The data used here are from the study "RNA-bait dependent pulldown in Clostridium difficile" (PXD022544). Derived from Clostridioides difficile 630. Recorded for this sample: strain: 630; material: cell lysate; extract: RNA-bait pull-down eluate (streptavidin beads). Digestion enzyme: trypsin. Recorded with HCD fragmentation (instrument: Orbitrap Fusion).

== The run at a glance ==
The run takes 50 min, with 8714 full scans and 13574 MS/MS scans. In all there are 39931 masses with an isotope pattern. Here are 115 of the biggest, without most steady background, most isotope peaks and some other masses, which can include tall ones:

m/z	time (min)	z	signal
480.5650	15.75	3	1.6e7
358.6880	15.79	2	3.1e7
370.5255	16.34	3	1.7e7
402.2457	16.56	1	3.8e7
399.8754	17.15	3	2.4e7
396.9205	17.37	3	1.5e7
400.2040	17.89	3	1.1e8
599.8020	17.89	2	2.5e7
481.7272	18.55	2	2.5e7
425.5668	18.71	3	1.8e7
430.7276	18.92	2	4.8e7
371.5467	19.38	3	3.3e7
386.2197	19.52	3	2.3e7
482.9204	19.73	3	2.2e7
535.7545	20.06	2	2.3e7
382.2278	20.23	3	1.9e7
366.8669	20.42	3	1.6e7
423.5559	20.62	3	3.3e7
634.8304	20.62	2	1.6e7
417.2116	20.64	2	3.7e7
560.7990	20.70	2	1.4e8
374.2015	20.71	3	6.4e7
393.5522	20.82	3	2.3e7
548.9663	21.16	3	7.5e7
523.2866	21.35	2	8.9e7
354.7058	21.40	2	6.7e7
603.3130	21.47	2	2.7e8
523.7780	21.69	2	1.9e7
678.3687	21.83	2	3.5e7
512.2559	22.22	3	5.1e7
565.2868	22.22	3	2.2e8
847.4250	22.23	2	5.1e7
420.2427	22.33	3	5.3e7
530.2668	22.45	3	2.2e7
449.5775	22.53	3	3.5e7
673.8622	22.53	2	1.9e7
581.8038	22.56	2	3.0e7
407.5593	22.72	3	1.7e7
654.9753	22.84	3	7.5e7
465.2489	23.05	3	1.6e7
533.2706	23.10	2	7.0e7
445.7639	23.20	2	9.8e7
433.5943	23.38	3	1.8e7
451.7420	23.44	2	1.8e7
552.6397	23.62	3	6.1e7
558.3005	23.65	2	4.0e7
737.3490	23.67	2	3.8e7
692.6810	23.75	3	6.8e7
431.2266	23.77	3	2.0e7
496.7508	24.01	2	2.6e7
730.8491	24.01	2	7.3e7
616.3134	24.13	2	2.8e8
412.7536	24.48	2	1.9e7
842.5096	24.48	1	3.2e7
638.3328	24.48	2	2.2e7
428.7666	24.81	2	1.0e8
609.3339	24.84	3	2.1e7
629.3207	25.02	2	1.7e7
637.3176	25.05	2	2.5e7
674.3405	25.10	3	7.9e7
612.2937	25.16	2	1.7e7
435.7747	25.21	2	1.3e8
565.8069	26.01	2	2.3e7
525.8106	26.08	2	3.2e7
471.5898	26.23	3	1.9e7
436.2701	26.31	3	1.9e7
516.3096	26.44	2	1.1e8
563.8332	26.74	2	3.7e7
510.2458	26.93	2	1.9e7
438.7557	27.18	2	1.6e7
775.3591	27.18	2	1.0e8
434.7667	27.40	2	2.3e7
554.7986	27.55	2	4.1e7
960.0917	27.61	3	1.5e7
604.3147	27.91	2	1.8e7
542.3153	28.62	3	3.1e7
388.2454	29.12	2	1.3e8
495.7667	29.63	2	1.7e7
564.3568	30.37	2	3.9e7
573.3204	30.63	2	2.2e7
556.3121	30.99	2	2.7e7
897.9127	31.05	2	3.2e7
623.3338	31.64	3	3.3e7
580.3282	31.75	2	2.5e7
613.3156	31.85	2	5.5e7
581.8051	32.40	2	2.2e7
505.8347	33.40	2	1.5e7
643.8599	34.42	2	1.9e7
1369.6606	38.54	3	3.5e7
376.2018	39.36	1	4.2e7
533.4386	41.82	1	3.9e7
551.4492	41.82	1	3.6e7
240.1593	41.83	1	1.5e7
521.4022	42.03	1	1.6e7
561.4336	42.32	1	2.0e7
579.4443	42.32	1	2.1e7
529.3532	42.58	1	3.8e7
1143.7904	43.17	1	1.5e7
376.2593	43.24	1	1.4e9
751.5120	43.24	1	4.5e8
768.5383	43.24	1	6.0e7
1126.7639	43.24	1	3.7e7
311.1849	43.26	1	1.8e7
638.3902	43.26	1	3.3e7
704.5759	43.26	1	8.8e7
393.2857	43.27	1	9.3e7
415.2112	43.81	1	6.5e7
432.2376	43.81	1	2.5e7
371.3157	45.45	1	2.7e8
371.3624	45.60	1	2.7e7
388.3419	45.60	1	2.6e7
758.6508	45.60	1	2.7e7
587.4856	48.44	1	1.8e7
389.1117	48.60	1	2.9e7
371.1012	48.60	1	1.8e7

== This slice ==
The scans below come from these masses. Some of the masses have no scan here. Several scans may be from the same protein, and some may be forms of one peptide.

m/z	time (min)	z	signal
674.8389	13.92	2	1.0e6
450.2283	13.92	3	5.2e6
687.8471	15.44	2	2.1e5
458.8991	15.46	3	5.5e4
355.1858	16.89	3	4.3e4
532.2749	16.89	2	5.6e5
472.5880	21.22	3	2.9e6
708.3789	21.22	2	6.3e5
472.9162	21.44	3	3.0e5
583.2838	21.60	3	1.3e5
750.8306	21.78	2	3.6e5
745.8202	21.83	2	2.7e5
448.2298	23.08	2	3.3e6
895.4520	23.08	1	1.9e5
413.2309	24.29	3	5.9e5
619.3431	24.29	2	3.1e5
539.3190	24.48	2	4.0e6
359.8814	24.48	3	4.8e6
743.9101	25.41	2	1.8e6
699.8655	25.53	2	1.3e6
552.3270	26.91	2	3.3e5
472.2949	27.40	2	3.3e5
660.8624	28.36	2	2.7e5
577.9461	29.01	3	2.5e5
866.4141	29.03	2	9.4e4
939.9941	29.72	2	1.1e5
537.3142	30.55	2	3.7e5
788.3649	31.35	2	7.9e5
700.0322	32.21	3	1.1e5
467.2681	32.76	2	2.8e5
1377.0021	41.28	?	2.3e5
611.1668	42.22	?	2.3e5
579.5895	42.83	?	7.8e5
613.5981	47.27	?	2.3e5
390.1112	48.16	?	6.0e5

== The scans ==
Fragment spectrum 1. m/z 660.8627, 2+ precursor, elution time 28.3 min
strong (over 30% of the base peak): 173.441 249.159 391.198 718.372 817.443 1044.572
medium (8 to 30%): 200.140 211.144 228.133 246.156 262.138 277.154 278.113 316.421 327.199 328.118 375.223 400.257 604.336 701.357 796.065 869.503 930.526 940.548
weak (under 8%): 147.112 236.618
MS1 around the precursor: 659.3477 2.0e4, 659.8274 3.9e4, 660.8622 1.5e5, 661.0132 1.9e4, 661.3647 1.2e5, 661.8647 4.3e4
Potential peptides: {"LYNLVNTQLDK": "99%"}
Fragment ions:
m/z 249.16: a2
m/z 817.44: y7
m/z 391.20: b3
m/z 1044.57: y9
m/z 718.37: y6
m/z 277.15: b2
m/z 278.11: internal YN
m/z 604.34: y5
m/z 200.14: internal NL-CO
m/z 930.53: y8
m/z 228.13: internal NL
m/z 262.14: y2
m/z 375.22: y3
m/z 147.11: y1

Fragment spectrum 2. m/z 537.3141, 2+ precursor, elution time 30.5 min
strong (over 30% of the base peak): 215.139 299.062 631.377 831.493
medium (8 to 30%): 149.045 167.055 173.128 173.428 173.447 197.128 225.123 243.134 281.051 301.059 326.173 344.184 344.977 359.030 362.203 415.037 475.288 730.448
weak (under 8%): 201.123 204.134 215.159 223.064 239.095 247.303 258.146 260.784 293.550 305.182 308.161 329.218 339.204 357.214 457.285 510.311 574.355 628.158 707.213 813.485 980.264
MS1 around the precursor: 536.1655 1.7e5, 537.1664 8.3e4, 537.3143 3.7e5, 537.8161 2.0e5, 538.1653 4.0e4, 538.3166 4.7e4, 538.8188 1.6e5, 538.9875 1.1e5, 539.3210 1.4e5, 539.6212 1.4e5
Potential peptides: {"IETAIALSQK": "75%"}
Fragment ions:
m/z 215.14: a2
m/z 831.49: y8
m/z 362.20: y3
m/z 475.29: y4
m/z 243.13: b2
m/z 730.45: y7
m/z 326.17: b3-H2O
m/z 173.13: internal LS-CO
m/z 225.12: b2-H2O
m/z 344.18: b3
m/z 813.49: y8-H2O
m/z 201.12: internal LS
m/z 357.21: y7-NH3++
m/z 258.15: y2-NH3

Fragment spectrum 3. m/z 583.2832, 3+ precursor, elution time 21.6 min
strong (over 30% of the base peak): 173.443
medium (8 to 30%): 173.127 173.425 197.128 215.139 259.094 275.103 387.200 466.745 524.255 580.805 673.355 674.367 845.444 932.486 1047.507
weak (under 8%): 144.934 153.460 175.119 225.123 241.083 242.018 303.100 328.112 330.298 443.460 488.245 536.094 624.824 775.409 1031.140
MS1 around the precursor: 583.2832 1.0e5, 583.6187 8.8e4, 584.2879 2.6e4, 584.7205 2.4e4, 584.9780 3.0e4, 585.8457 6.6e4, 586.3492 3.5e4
Potential peptides: {"EIEESIDSATGKTPDR": "99%"}
Fragment ions:
m/z 215.14: a2
m/z 1047.51: y10
m/z 673.36: y6
m/z 524.26: y10++
m/z 466.75: y9++
m/z 932.49: y9
m/z 845.44: y8
m/z 387.20: y3
m/z 580.81: y11++
m/z 175.12: y1
m/z 488.25: y4
m/z 225.12: b2-H2O

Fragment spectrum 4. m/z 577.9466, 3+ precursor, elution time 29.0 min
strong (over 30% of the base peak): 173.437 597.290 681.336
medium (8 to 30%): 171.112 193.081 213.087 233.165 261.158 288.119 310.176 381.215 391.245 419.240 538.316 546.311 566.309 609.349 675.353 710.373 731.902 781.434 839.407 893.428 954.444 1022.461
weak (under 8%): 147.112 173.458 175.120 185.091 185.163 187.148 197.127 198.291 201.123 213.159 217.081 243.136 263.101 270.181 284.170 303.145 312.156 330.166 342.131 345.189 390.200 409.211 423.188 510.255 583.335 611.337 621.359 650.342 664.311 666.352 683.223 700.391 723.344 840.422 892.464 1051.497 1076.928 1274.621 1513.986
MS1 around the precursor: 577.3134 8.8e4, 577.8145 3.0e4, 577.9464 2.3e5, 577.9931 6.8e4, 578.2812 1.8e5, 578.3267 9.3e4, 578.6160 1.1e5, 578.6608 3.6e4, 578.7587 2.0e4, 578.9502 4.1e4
Potential peptides: {"RYVFDPDEISEAYK": "99%"}
Fragment ions:
m/z 681.34: b5
m/z 597.29: y5
m/z 213.09: internal DP
m/z 419.24: b3
m/z 310.18: y2
m/z 1022.46: b8
m/z 288.12: internal SEA
m/z 566.31: b4
m/z 839.41: y7
m/z 381.22: y3
m/z 710.37: y6
m/z 954.44: y8
m/z 391.25: a3
m/z 538.32: a4
m/z 147.11: y1
m/z 664.31: b5-NH3
m/z 217.08: internal SE
m/z 342.13: internal PDE
m/z 312.16: internal EIS-H2O
m/z 1051.50: y9
m/z 510.26: y4
m/z 330.17: internal EIS
m/z 243.14: internal EI
m/z 303.15: b2-NH3
m/z 185.09: internal DP-CO
m/z 263.10: internal FD
m/z 201.12: internal IS

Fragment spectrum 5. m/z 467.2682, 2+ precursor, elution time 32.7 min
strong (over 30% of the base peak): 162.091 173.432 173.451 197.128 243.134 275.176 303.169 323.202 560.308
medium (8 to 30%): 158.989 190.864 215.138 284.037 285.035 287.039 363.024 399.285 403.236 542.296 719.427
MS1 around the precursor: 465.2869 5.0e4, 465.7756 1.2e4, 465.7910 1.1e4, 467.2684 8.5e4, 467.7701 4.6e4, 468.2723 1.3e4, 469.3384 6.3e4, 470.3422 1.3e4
Potential peptides: no peptide assigned

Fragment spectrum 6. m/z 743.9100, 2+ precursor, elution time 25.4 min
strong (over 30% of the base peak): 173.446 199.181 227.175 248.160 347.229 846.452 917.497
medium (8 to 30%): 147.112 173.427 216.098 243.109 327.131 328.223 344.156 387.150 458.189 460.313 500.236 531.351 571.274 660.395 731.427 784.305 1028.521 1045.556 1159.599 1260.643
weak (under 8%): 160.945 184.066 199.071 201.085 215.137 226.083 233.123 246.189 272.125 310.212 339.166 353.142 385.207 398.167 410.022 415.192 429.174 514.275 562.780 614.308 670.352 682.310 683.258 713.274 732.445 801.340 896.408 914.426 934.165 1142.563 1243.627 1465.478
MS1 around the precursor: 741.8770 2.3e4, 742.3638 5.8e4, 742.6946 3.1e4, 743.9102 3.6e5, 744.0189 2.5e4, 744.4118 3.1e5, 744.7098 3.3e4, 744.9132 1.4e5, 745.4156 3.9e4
Potential peptides: {"IITNQADAEAIVTK": "99%"}
Fragment ions:
m/z 199.18: a2
m/z 917.50: y9
m/z 846.45: y8
m/z 248.16: y2
m/z 227.18: b2
m/z 347.23: y3
m/z 1260.64: y12
m/z 731.43: y7
m/z 531.35: y5
m/z 216.10: internal TN
m/z 460.31: y4
m/z 387.15: internal ADAE
m/z 660.40: y6
m/z 344.16: internal TNQ
m/z 1028.52: y10-NH3
m/z 1045.56: y10
m/z 147.11: y1
m/z 243.11: internal NQ
m/z 328.22: b3
m/z 1159.60: y11
m/z 310.21: b3-H2O
m/z 215.14: internal IT
m/z 1243.63: y12-NH3
m/z 415.19: internal TNQA
m/z 272.13: internal AEA
m/z 385.21: internal AEAI
m/z 514.28: y10-H2O++
m/z 429.17: internal NQAD
m/z 1142.56: y11-NH3
m/z 201.09: internal AE

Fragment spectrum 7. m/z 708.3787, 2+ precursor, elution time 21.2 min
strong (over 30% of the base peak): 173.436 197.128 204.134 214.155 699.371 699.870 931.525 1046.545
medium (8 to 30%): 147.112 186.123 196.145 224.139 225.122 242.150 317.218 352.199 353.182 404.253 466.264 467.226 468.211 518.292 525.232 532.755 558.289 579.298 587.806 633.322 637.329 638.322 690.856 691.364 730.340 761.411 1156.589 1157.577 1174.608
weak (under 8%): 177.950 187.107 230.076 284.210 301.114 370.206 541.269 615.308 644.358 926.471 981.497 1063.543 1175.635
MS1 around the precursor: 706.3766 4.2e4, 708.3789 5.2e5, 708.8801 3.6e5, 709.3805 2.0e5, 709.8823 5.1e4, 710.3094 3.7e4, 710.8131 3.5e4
Potential peptides: {"QLQDGLKDNSIGK": "99%"}
Fragment ions:
m/z 204.13: y2
m/z 214.16: a2
m/z 699.87: p-NH3++
m/z 931.53: y9
m/z 699.37: p-H2O++
m/z 1046.55: y10
m/z 1157.58: y11-NH3
m/z 761.41: y7
m/z 518.29: y5
m/z 633.32: y6
m/z 353.18: b3-NH3
m/z 525.23: b5-NH3
m/z 1174.61: y11
m/z 242.15: b2
m/z 224.14: b2-H2O
m/z 147.11: y1
m/z 225.12: b2-NH3
m/z 467.23: b4-H2O
m/z 186.12: y2-H2O
m/z 468.21: b4-NH3
m/z 317.22: y3
m/z 579.30: y11-NH3++
m/z 466.26: y9++
m/z 352.20: b3-H2O
m/z 404.25: y4
m/z 637.33: b6-H2O
m/z 587.81: y11++
m/z 1156.59: y11-H2O
m/z 638.32: b6-NH3
m/z 301.11: internal QDG
m/z 644.36: y12++
m/z 541.27: b10-H2O++
m/z 370.21: b3
m/z 615.31: y6-H2O
m/z 187.11: y2-NH3
m/z 230.08: internal DN

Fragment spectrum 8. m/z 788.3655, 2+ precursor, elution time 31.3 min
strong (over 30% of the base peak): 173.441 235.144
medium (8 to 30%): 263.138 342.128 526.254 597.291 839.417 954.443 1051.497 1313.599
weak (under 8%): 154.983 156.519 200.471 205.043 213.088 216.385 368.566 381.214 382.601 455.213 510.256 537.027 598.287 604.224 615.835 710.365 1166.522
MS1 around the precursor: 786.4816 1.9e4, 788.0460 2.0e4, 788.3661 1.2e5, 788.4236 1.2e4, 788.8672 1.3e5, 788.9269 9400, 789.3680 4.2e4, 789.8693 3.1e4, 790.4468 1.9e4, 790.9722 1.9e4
Compared with scan 4, the neutral mass is about 156.10 Da lighter. The peaks in common include that scan's y3, y4, y5, y6, y7, y8 and y9. Shifted by that mass: that scan's b3 to 263.14 (b2 here).
Potential peptides: {"YVFDPDEISEAYK": "99%"}
Fragment ions:
m/z 235.14: a2
m/z 1051.50: y9
m/z 263.14: b2
m/z 597.29: y5
m/z 342.13: internal PDE
m/z 839.42: y7
m/z 526.25: y9++
m/z 1313.60: y11
m/z 954.44: y8
m/z 1166.52: y10
m/z 455.21: internal PDEI
m/z 710.37: y6
m/z 381.21: y3
m/z 510.26: y4
m/z 213.09: internal DP

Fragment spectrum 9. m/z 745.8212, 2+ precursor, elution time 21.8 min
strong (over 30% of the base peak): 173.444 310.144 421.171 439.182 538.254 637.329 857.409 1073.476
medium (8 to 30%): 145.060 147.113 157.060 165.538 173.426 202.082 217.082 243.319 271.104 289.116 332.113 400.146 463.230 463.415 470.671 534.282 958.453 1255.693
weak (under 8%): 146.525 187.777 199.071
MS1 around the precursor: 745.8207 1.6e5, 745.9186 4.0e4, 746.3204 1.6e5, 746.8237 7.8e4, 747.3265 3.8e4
Potential peptides: {"SGGSEDTGYVVEM[Dioxidation]K": "90%"}
Fragment ions:
m/z 538.25: y4
m/z 310.14: y2
m/z 421.17: y3-H2O
m/z 439.18: y3
m/z 637.33: y5
m/z 857.41: y7
m/z 1073.48: y9
m/z 145.06: b2
m/z 202.08: b3
m/z 958.45: y8
m/z 289.12: b4
m/z 271.10: b4-H2O
m/z 400.15: b5-H2O
m/z 217.08: internal SE
m/z 147.11: y1
m/z 199.07: internal SE-H2O

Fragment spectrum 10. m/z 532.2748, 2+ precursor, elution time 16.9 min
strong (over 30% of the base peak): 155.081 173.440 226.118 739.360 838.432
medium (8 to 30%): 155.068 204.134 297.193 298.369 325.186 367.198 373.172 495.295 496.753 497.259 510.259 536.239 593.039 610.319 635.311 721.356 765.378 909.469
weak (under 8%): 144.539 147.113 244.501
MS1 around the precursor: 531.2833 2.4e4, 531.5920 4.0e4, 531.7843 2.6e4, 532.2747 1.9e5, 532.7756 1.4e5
Potential peptides: {"[Delta:H(2)C(2)]-AGAVEDKYGK": "85%"}
Fragment ions:
m/z 155.08: b2
m/z 226.12: b3
m/z 739.36: y6
m/z 838.43: y7
m/z 610.32: y5
m/z 367.20: y3
m/z 297.19: a4
m/z 909.47: y8
m/z 495.30: y4
m/z 204.13: y2
m/z 721.36: y6-H2O
m/z 325.19: b4
m/z 373.17: internal EDK
m/z 147.11: y1

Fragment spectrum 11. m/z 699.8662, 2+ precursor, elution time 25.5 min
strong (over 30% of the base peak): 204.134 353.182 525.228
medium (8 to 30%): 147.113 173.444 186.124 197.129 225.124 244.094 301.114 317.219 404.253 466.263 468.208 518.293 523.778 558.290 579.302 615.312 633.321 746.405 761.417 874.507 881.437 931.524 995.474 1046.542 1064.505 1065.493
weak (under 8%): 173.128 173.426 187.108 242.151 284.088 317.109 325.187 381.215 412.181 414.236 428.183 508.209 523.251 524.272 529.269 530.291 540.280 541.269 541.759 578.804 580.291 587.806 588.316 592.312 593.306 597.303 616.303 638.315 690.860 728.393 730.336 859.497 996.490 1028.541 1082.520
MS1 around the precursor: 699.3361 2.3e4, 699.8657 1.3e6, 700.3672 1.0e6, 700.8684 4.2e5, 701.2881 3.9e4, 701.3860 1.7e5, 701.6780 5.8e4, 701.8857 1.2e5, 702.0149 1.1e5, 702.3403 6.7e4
Compared with scan 7, this peptide measures about 17.02 Da lighter. The peaks in common include that scan's y4, y5, y6, y7, y9, y9++, y10 and y11++. Shifted by that mass: that scan's b2 to 225.12, b3 to 353.18.
Potential peptides: {"[Gln->pyro-Glu]-QLQDGLKDNSIGK": "99%"}
Fragment ions:
m/z 204.13: y2
m/z 525.23: b5
m/z 353.18: b3
m/z 761.42: y7
m/z 633.32: y6
m/z 186.12: y2-H2O
m/z 147.11: y1
m/z 197.13: a2
m/z 931.52: y9
m/z 466.26: y9++
m/z 225.12: b2
m/z 301.11: internal QDG
m/z 468.21: b4
m/z 1046.54: y10
m/z 518.29: y5
m/z 317.22: y3
m/z 881.44: b8
m/z 995.47: b9
m/z 1064.51: b10-H2O
m/z 244.09: internal QD
m/z 1065.49: b10-NH3
m/z 615.31: y6-H2O
m/z 404.25: y4
m/z 874.51: y8
m/z 523.78: y10++
m/z 187.11: y2-NH3
m/z 1082.52: b10
m/z 638.32: b6
m/z 508.21: b5-NH3
m/z 690.86: p-H2O++
m/z 325.19: a3
m/z 1028.54: y10-H2O
m/z 414.24: internal DGLK
m/z 587.81: y11++
m/z 242.15: internal LQ
m/z 317.11: internal DNS
m/z 381.22: y7++
m/z 578.80: y11-H2O++
m/z 541.76: b10++

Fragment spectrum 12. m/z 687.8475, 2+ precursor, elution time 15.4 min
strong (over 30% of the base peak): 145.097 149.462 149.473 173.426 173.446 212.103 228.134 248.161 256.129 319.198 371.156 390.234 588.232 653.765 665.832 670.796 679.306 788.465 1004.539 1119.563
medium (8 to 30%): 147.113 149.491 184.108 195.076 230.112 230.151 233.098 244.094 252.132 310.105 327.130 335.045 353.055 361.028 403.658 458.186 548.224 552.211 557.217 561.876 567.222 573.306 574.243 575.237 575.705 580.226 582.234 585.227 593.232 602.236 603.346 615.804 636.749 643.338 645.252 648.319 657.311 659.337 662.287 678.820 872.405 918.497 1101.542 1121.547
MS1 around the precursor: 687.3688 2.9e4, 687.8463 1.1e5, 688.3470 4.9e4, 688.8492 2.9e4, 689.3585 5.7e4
Potential peptides: {"[Delta:H(2)C(2)]-TQDSEGKNVAATK": "90%"}
Fragment ions:
m/z 248.16: y2
m/z 1119.56: y11
m/z 256.13: b2
m/z 319.20: y3
m/z 390.23: y4
m/z 371.16: b3
m/z 788.47: y8
m/z 1004.54: y10
m/z 228.13: a2
m/z 147.11: y1
m/z 615.80: y12-NH3++
m/z 603.35: y6
m/z 458.19: b4
m/z 230.15: y2-H2O

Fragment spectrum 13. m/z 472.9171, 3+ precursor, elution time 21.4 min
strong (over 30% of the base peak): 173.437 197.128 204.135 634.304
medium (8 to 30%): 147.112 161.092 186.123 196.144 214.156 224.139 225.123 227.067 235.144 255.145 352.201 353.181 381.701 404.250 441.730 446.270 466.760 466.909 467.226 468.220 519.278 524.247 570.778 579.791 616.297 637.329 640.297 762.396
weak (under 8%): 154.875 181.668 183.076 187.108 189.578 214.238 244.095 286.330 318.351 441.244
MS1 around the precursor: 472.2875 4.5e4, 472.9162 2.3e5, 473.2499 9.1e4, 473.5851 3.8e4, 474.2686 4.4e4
Compared with scan 7, the neutral mass is about 0.99 Da heavier. Shared peaks include scan 7's y1, y2 and y4. Shifted by that mass, divided by the ion's charge: scan 7's y5 to 519.28, y6 to 634.30, y7 to 762.40, y9++ to 466.76.
Potential peptides: {"QLQDGLKDN[Deamidated]SIGK": "99%"}
Fragment ions:
m/z 204.14: y2
m/z 634.30: y6
m/z 404.25: y4
m/z 147.11: y1
m/z 524.25: b5-H2O
m/z 579.79: y11-NH3++
m/z 762.40: y7
m/z 519.28: y5
m/z 466.76: y9++
m/z 224.14: b2-H2O
m/z 467.23: b4-H2O
m/z 637.33: b6-H2O
m/z 616.30: y6-H2O
m/z 225.12: b2-NH3
m/z 353.18: b3-NH3
m/z 186.12: y2-H2O
m/z 466.91: p-H2O+++
m/z 214.16: a2
m/z 352.20: b3-H2O
m/z 381.70: y7++
m/z 244.10: internal QD
m/z 187.11: y2-NH3

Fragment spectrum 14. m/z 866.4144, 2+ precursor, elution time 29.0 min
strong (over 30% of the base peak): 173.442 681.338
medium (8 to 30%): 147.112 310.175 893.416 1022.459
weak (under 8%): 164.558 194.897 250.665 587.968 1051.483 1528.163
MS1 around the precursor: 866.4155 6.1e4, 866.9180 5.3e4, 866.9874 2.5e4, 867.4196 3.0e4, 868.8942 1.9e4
Same neutral mass as scan 4, at another charge and at about the same time. Recurring here: that scan's b5, b8, y1, y2 and y9.
Potential peptides: {"RYVFDPDEISEAYK": "90%"}
Fragment ions:
m/z 681.34: b5
m/z 1022.46: b8
m/z 310.18: y2
m/z 147.11: y1
m/z 893.42: b7
m/z 1051.48: y9

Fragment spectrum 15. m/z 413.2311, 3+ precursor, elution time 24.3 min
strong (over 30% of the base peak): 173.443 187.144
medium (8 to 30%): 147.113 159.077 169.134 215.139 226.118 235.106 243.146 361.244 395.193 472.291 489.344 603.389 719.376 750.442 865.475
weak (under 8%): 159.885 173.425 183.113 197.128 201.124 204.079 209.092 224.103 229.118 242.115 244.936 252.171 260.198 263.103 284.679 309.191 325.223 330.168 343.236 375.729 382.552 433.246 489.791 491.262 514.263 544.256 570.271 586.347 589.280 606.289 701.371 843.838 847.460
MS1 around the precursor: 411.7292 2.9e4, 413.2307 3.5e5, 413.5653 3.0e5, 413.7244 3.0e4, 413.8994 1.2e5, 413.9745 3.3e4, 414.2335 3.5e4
Potential peptides: {"GTTIDFNKTLK": "99%"}
Fragment ions:
m/z 865.48: y7
m/z 147.11: y1
m/z 159.08: b2
m/z 361.24: y3
m/z 750.44: y6
m/z 489.34: y4
m/z 603.39: y5
m/z 242.12: b3-H2O
m/z 491.26: internal FNKT
m/z 330.17: internal TID
m/z 433.25: y7++
m/z 260.20: y2
m/z 375.73: y6++
m/z 343.24: y3-H2O
m/z 489.79: y8++
m/z 586.35: y5-NH3
m/z 847.46: y7-H2O

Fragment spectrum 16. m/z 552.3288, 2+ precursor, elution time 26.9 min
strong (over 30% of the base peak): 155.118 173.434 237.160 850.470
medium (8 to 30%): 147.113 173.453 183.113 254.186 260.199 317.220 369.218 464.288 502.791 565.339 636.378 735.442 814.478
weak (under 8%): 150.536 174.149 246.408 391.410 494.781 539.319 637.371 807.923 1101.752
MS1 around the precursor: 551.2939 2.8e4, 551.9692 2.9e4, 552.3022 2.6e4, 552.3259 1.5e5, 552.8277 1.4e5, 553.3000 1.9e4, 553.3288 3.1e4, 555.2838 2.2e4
Potential peptides: {"[Delta:H(2)C(2)]-VKDVATFGLK": "70%"}
Fragment ions:
m/z 237.16: b2-NH3
m/z 850.47: y8
m/z 147.11: y1
m/z 317.22: y3
m/z 636.38: y6
m/z 565.34: y5
m/z 735.44: y7
m/z 464.29: y4
m/z 260.20: y2
m/z 369.22: b3
m/z 254.19: b2
m/z 539.32: b5

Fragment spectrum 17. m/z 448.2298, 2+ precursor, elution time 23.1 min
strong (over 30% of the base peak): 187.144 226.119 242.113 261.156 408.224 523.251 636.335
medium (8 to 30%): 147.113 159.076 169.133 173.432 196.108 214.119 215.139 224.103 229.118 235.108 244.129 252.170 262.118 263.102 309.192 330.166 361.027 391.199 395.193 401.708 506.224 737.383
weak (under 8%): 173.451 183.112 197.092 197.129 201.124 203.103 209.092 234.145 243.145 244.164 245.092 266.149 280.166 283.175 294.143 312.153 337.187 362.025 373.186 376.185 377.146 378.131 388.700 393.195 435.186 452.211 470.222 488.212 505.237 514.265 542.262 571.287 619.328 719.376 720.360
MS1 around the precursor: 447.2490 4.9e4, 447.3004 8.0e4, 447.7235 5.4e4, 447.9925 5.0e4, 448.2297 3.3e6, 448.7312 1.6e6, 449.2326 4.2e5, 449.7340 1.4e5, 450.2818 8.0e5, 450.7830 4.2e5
Against scan 15, the neutral mass is about 342.23 Da lighter. Recurring here: scan 15's b2 and y1. Shifted by that mass: scan 15's y5 to 261.16 (y2 here), y6 to 408.22 (y3 here), y7 to 523.25 (y4 here).
Potential peptides: {"GTTIDFNK": "99%"}
Fragment ions:
m/z 523.25: y4
m/z 187.14: internal TI-CO
m/z 261.16: y2
m/z 408.22: y3
m/z 636.34: y5
m/z 242.11: b3-H2O
m/z 235.11: internal DF-CO
m/z 147.11: y1
m/z 330.17: internal TID
m/z 244.13: y2-NH3
m/z 737.38: y6
m/z 159.08: b2
m/z 263.10: internal DF
m/z 215.14: internal TI
m/z 506.22: y4-NH3
m/z 262.12: internal FN
m/z 229.12: internal ID
m/z 391.20: y3-NH3
m/z 312.15: internal TID-H2O
m/z 197.13: internal TI-H2O
m/z 377.15: internal DFN
m/z 243.15: y2-H2O
m/z 376.19: internal IDF
m/z 201.12: internal ID-CO
m/z 720.36: y6-NH3
m/z 470.22: b5-H2O
m/z 719.38: y6-H2O
m/z 505.24: y4-H2O
m/z 203.10: internal TT

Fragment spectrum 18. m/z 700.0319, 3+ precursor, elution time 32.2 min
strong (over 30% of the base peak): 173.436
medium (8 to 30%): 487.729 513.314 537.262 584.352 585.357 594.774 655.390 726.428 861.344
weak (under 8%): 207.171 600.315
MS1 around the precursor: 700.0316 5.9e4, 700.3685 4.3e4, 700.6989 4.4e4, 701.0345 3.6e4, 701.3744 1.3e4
Potential peptides: {"DGSTKEDQLVDALAAAPIAGR": "90%"}
Fragment ions:
m/z 655.39: y7
m/z 726.43: y8
m/z 513.31: y5
m/z 594.77: b11++
m/z 584.35: y6
m/z 537.26: b10++
m/z 487.73: b9++

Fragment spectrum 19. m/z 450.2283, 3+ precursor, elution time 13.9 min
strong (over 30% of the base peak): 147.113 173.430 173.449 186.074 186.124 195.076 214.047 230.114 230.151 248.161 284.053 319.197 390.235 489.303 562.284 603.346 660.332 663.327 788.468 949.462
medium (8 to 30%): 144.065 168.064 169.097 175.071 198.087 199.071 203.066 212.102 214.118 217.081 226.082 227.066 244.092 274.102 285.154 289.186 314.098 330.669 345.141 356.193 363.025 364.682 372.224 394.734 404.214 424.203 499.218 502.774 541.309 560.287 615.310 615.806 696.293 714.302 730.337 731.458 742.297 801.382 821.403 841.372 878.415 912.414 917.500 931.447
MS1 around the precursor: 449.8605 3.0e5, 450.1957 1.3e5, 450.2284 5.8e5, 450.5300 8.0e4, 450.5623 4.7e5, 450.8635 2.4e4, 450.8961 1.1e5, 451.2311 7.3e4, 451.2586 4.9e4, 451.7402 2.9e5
Compared with scan 12, the neutral mass is about 26.02 Da lighter. Recurring here: scan 12's y1, y2, y3, y4, y6 and y8. Shifted by that mass: that scan's b2 to 230.11, b3 to 345.14.
Potential peptides: {"TQDSEGKNVAATK": "99%"}
Fragment ions:
m/z 248.16: y2
m/z 390.24: y4
m/z 147.11: y1
m/z 319.20: y3
m/z 603.35: y6
m/z 186.12: internal GK
m/z 230.11: b2
m/z 489.30: y5
m/z 788.47: y8
m/z 230.15: y2-H2O
m/z 615.81: y12-NH3++
m/z 175.07: internal DS-CO
m/z 394.73: y8++
m/z 560.29: y11++
m/z 214.12: internal NV
m/z 199.07: internal SE-H2O
m/z 285.15: internal NVA
m/z 372.22: y4-H2O
m/z 502.77: y10++
m/z 345.14: b3
m/z 615.31: y12-H2O++
m/z 212.10: b2-H2O
m/z 203.07: internal DS
m/z 356.19: internal NVAA
m/z 244.09: internal QD
m/z 917.50: y9
m/z 217.08: internal SE
m/z 274.10: internal SEG

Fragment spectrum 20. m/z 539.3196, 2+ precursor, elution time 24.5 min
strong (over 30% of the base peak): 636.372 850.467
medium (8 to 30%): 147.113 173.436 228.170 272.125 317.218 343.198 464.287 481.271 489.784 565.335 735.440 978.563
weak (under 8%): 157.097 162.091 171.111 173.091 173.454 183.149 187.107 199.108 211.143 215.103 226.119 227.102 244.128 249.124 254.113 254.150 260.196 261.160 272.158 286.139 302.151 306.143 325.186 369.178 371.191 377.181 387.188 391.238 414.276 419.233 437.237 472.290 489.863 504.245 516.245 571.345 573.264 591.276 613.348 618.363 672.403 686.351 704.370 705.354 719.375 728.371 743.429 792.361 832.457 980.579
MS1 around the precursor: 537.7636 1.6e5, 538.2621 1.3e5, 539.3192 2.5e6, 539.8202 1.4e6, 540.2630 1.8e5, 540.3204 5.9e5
Potential peptides: {"VKDVATFGLK": "99%"}
Fragment ions:
m/z 850.47: y8
m/z 636.37: y6
m/z 735.44: y7
m/z 489.78: y9++
m/z 464.29: y4
m/z 317.22: y3
m/z 565.34: y5
m/z 228.17: b2
m/z 343.20: b3
m/z 147.11: y1
m/z 481.27: y9-NH3++
m/z 978.56: y9
m/z 832.46: y8-H2O
m/z 286.14: internal DVA
m/z 377.18: internal ATFG
m/z 387.19: internal DVAT
m/z 260.20: y2
m/z 306.14: internal TFG
m/z 215.10: internal DV
m/z 244.13: internal KD
m/z 211.14: b2-NH3
m/z 171.11: internal VA
m/z 618.36: y6-H2O
m/z 325.19: b3-H2O
m/z 249.12: internal TF
m/z 187.11: internal DV-CO
m/z 272.16: internal VAT
m/z 173.09: internal AT
m/z 254.15: internal VAT-H2O

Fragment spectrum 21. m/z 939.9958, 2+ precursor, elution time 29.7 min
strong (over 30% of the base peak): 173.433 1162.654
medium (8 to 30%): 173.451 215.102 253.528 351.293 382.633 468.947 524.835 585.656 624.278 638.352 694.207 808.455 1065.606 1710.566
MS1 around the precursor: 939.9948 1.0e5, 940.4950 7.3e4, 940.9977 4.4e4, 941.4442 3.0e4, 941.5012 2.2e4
Potential peptides: {"VDVTGGSTPSAVAVSGFVTK": "90%"}
Fragment ions:
m/z 1162.65: y12
m/z 638.35: y6
m/z 808.46: y8
m/z 215.10: b2
m/z 1065.61: y11

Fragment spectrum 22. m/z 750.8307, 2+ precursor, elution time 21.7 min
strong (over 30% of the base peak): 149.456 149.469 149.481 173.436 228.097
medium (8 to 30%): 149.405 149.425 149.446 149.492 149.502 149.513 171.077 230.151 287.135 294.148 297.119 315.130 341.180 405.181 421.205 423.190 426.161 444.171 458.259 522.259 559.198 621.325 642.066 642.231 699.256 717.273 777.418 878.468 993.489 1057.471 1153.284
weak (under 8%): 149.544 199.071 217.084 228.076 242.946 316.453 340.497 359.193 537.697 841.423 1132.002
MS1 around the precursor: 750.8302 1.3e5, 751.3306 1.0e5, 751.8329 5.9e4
Potential peptides: {"[Delta:H(2)C(2)]-SGGSEDTGYVVEM[Oxidation]K": "90%"}
Fragment ions:
m/z 228.10: b3
m/z 171.08: b2
m/z 297.12: b4-H2O
m/z 294.15: y2
m/z 315.13: b4
m/z 522.26: y4
m/z 423.19: y3
m/z 426.16: b5-H2O
m/z 405.18: y3-H2O
m/z 717.27: b8
m/z 993.49: y9-CH4SO
m/z 230.15: y2-CH4SO
m/z 777.42: y7-CH4SO
m/z 621.33: y5
m/z 421.21: y7++
m/z 287.14: a4
m/z 559.20: b6
m/z 642.23: b7-H2O
m/z 458.26: y4-CH4SO
m/z 444.17: b5
m/z 699.26: b8-H2O
m/z 1057.47: y9
m/z 359.19: y3-CH4SO
m/z 841.42: y7

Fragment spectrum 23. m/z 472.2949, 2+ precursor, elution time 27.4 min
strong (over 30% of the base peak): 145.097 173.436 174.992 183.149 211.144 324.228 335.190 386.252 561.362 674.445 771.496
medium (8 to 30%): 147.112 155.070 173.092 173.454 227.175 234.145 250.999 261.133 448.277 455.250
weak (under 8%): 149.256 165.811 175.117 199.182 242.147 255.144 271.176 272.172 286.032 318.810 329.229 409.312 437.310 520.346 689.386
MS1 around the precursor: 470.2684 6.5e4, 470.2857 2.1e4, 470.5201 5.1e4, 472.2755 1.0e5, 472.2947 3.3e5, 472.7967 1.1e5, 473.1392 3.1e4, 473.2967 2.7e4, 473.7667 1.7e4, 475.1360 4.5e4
Potential peptides: {"TAPLLLTSK": "99%"}
Fragment ions:
m/z 145.10: a2
m/z 561.36: y5
m/z 183.15: internal PL-CO
m/z 674.45: y6
m/z 771.50: y7
m/z 211.14: internal PL
m/z 386.25: y7++
m/z 335.19: y3
m/z 324.23: internal PLL
m/z 448.28: y4
m/z 173.09: b2
m/z 234.15: y2
m/z 227.18: internal LL
m/z 147.11: y1
m/z 199.18: internal LL-CO
m/z 437.31: internal PLLL
m/z 242.15: a3

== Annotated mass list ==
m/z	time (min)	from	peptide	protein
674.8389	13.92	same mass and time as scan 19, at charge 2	TQDSEGKNVAATK	slpA
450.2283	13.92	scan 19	TQDSEGKNVAATK	slpA
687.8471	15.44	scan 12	[Delta:H(2)C(2)]-TQDSEGKNVAATK	slpA
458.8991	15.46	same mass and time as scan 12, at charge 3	[Delta:H(2)C(2)]-TQDSEGKNVAATK	slpA
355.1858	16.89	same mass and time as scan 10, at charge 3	[Delta:H(2)C(2)]-AGAVEDKYGK	slpA
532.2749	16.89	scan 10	[Delta:H(2)C(2)]-AGAVEDKYGK	slpA
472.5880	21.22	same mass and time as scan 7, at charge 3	QLQDGLKDNSIGK	slpA
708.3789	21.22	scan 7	QLQDGLKDNSIGK	slpA
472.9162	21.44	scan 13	QLQDGLKDN[Deamidated]SIGK	slpA
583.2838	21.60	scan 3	EIEESIDSATGKTPDR	slpA
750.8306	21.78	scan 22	[Delta:H(2)C(2)]-SGGSEDTGYVVEM[Oxidation]K	slpA
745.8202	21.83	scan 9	SGGSEDTGYVVEM[Dioxidation]K	slpA
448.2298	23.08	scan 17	GTTIDFNK	slpA
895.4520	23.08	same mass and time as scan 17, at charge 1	GTTIDFNK	slpA
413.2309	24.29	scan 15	GTTIDFNKTLK	slpA
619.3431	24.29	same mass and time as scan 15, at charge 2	GTTIDFNKTLK	slpA
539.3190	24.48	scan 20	VKDVATFGLK	slpA
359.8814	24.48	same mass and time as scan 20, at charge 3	VKDVATFGLK	slpA
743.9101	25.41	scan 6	IITNQADAEAIVTK	slpA
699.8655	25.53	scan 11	[Gln->pyro-Glu]-QLQDGLKDNSIGK	slpA
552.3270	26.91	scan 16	[Delta:H(2)C(2)]-VKDVATFGLK (uncertain)	slpA, if the peptide is right
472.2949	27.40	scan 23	TAPLLLTSK	slpA
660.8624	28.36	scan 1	LYNLVNTQLDK	slpA
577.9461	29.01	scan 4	RYVFDPDEISEAYK	slpA
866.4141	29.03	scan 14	RYVFDPDEISEAYK	slpA
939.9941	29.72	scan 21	VDVTGGSTPSAVAVSGFVTK	slpA
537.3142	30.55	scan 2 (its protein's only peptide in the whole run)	IETAIALSQK (uncertain)	S-layer protein (A0AB74QAP3), if the peptide is right (rests on one peptide)
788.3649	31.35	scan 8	YVFDPDEISEAYK	slpA
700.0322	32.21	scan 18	DGSTKEDQLVDALAAAPIAGR	slpA
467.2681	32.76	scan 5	unknown	-
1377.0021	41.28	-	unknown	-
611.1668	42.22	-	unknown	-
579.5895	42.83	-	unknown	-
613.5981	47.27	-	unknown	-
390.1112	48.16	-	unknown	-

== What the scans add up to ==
- Scans 1, 3, 4, 6, 7, 8, 9, 10, 11, 12, 13, 14, 15, 17, 18, 19, 20, 21, 22 and 23: 15 peptides of Precursor of the S-layer proteins (slpA, Q183M8). These scans cover residues 45-57, 88-98, 117-130, 154-166, 170-203, 226-256, 295-308, 444-452, 595-610 and 643-663 of its 719 residues. Scan 16 may belong here too.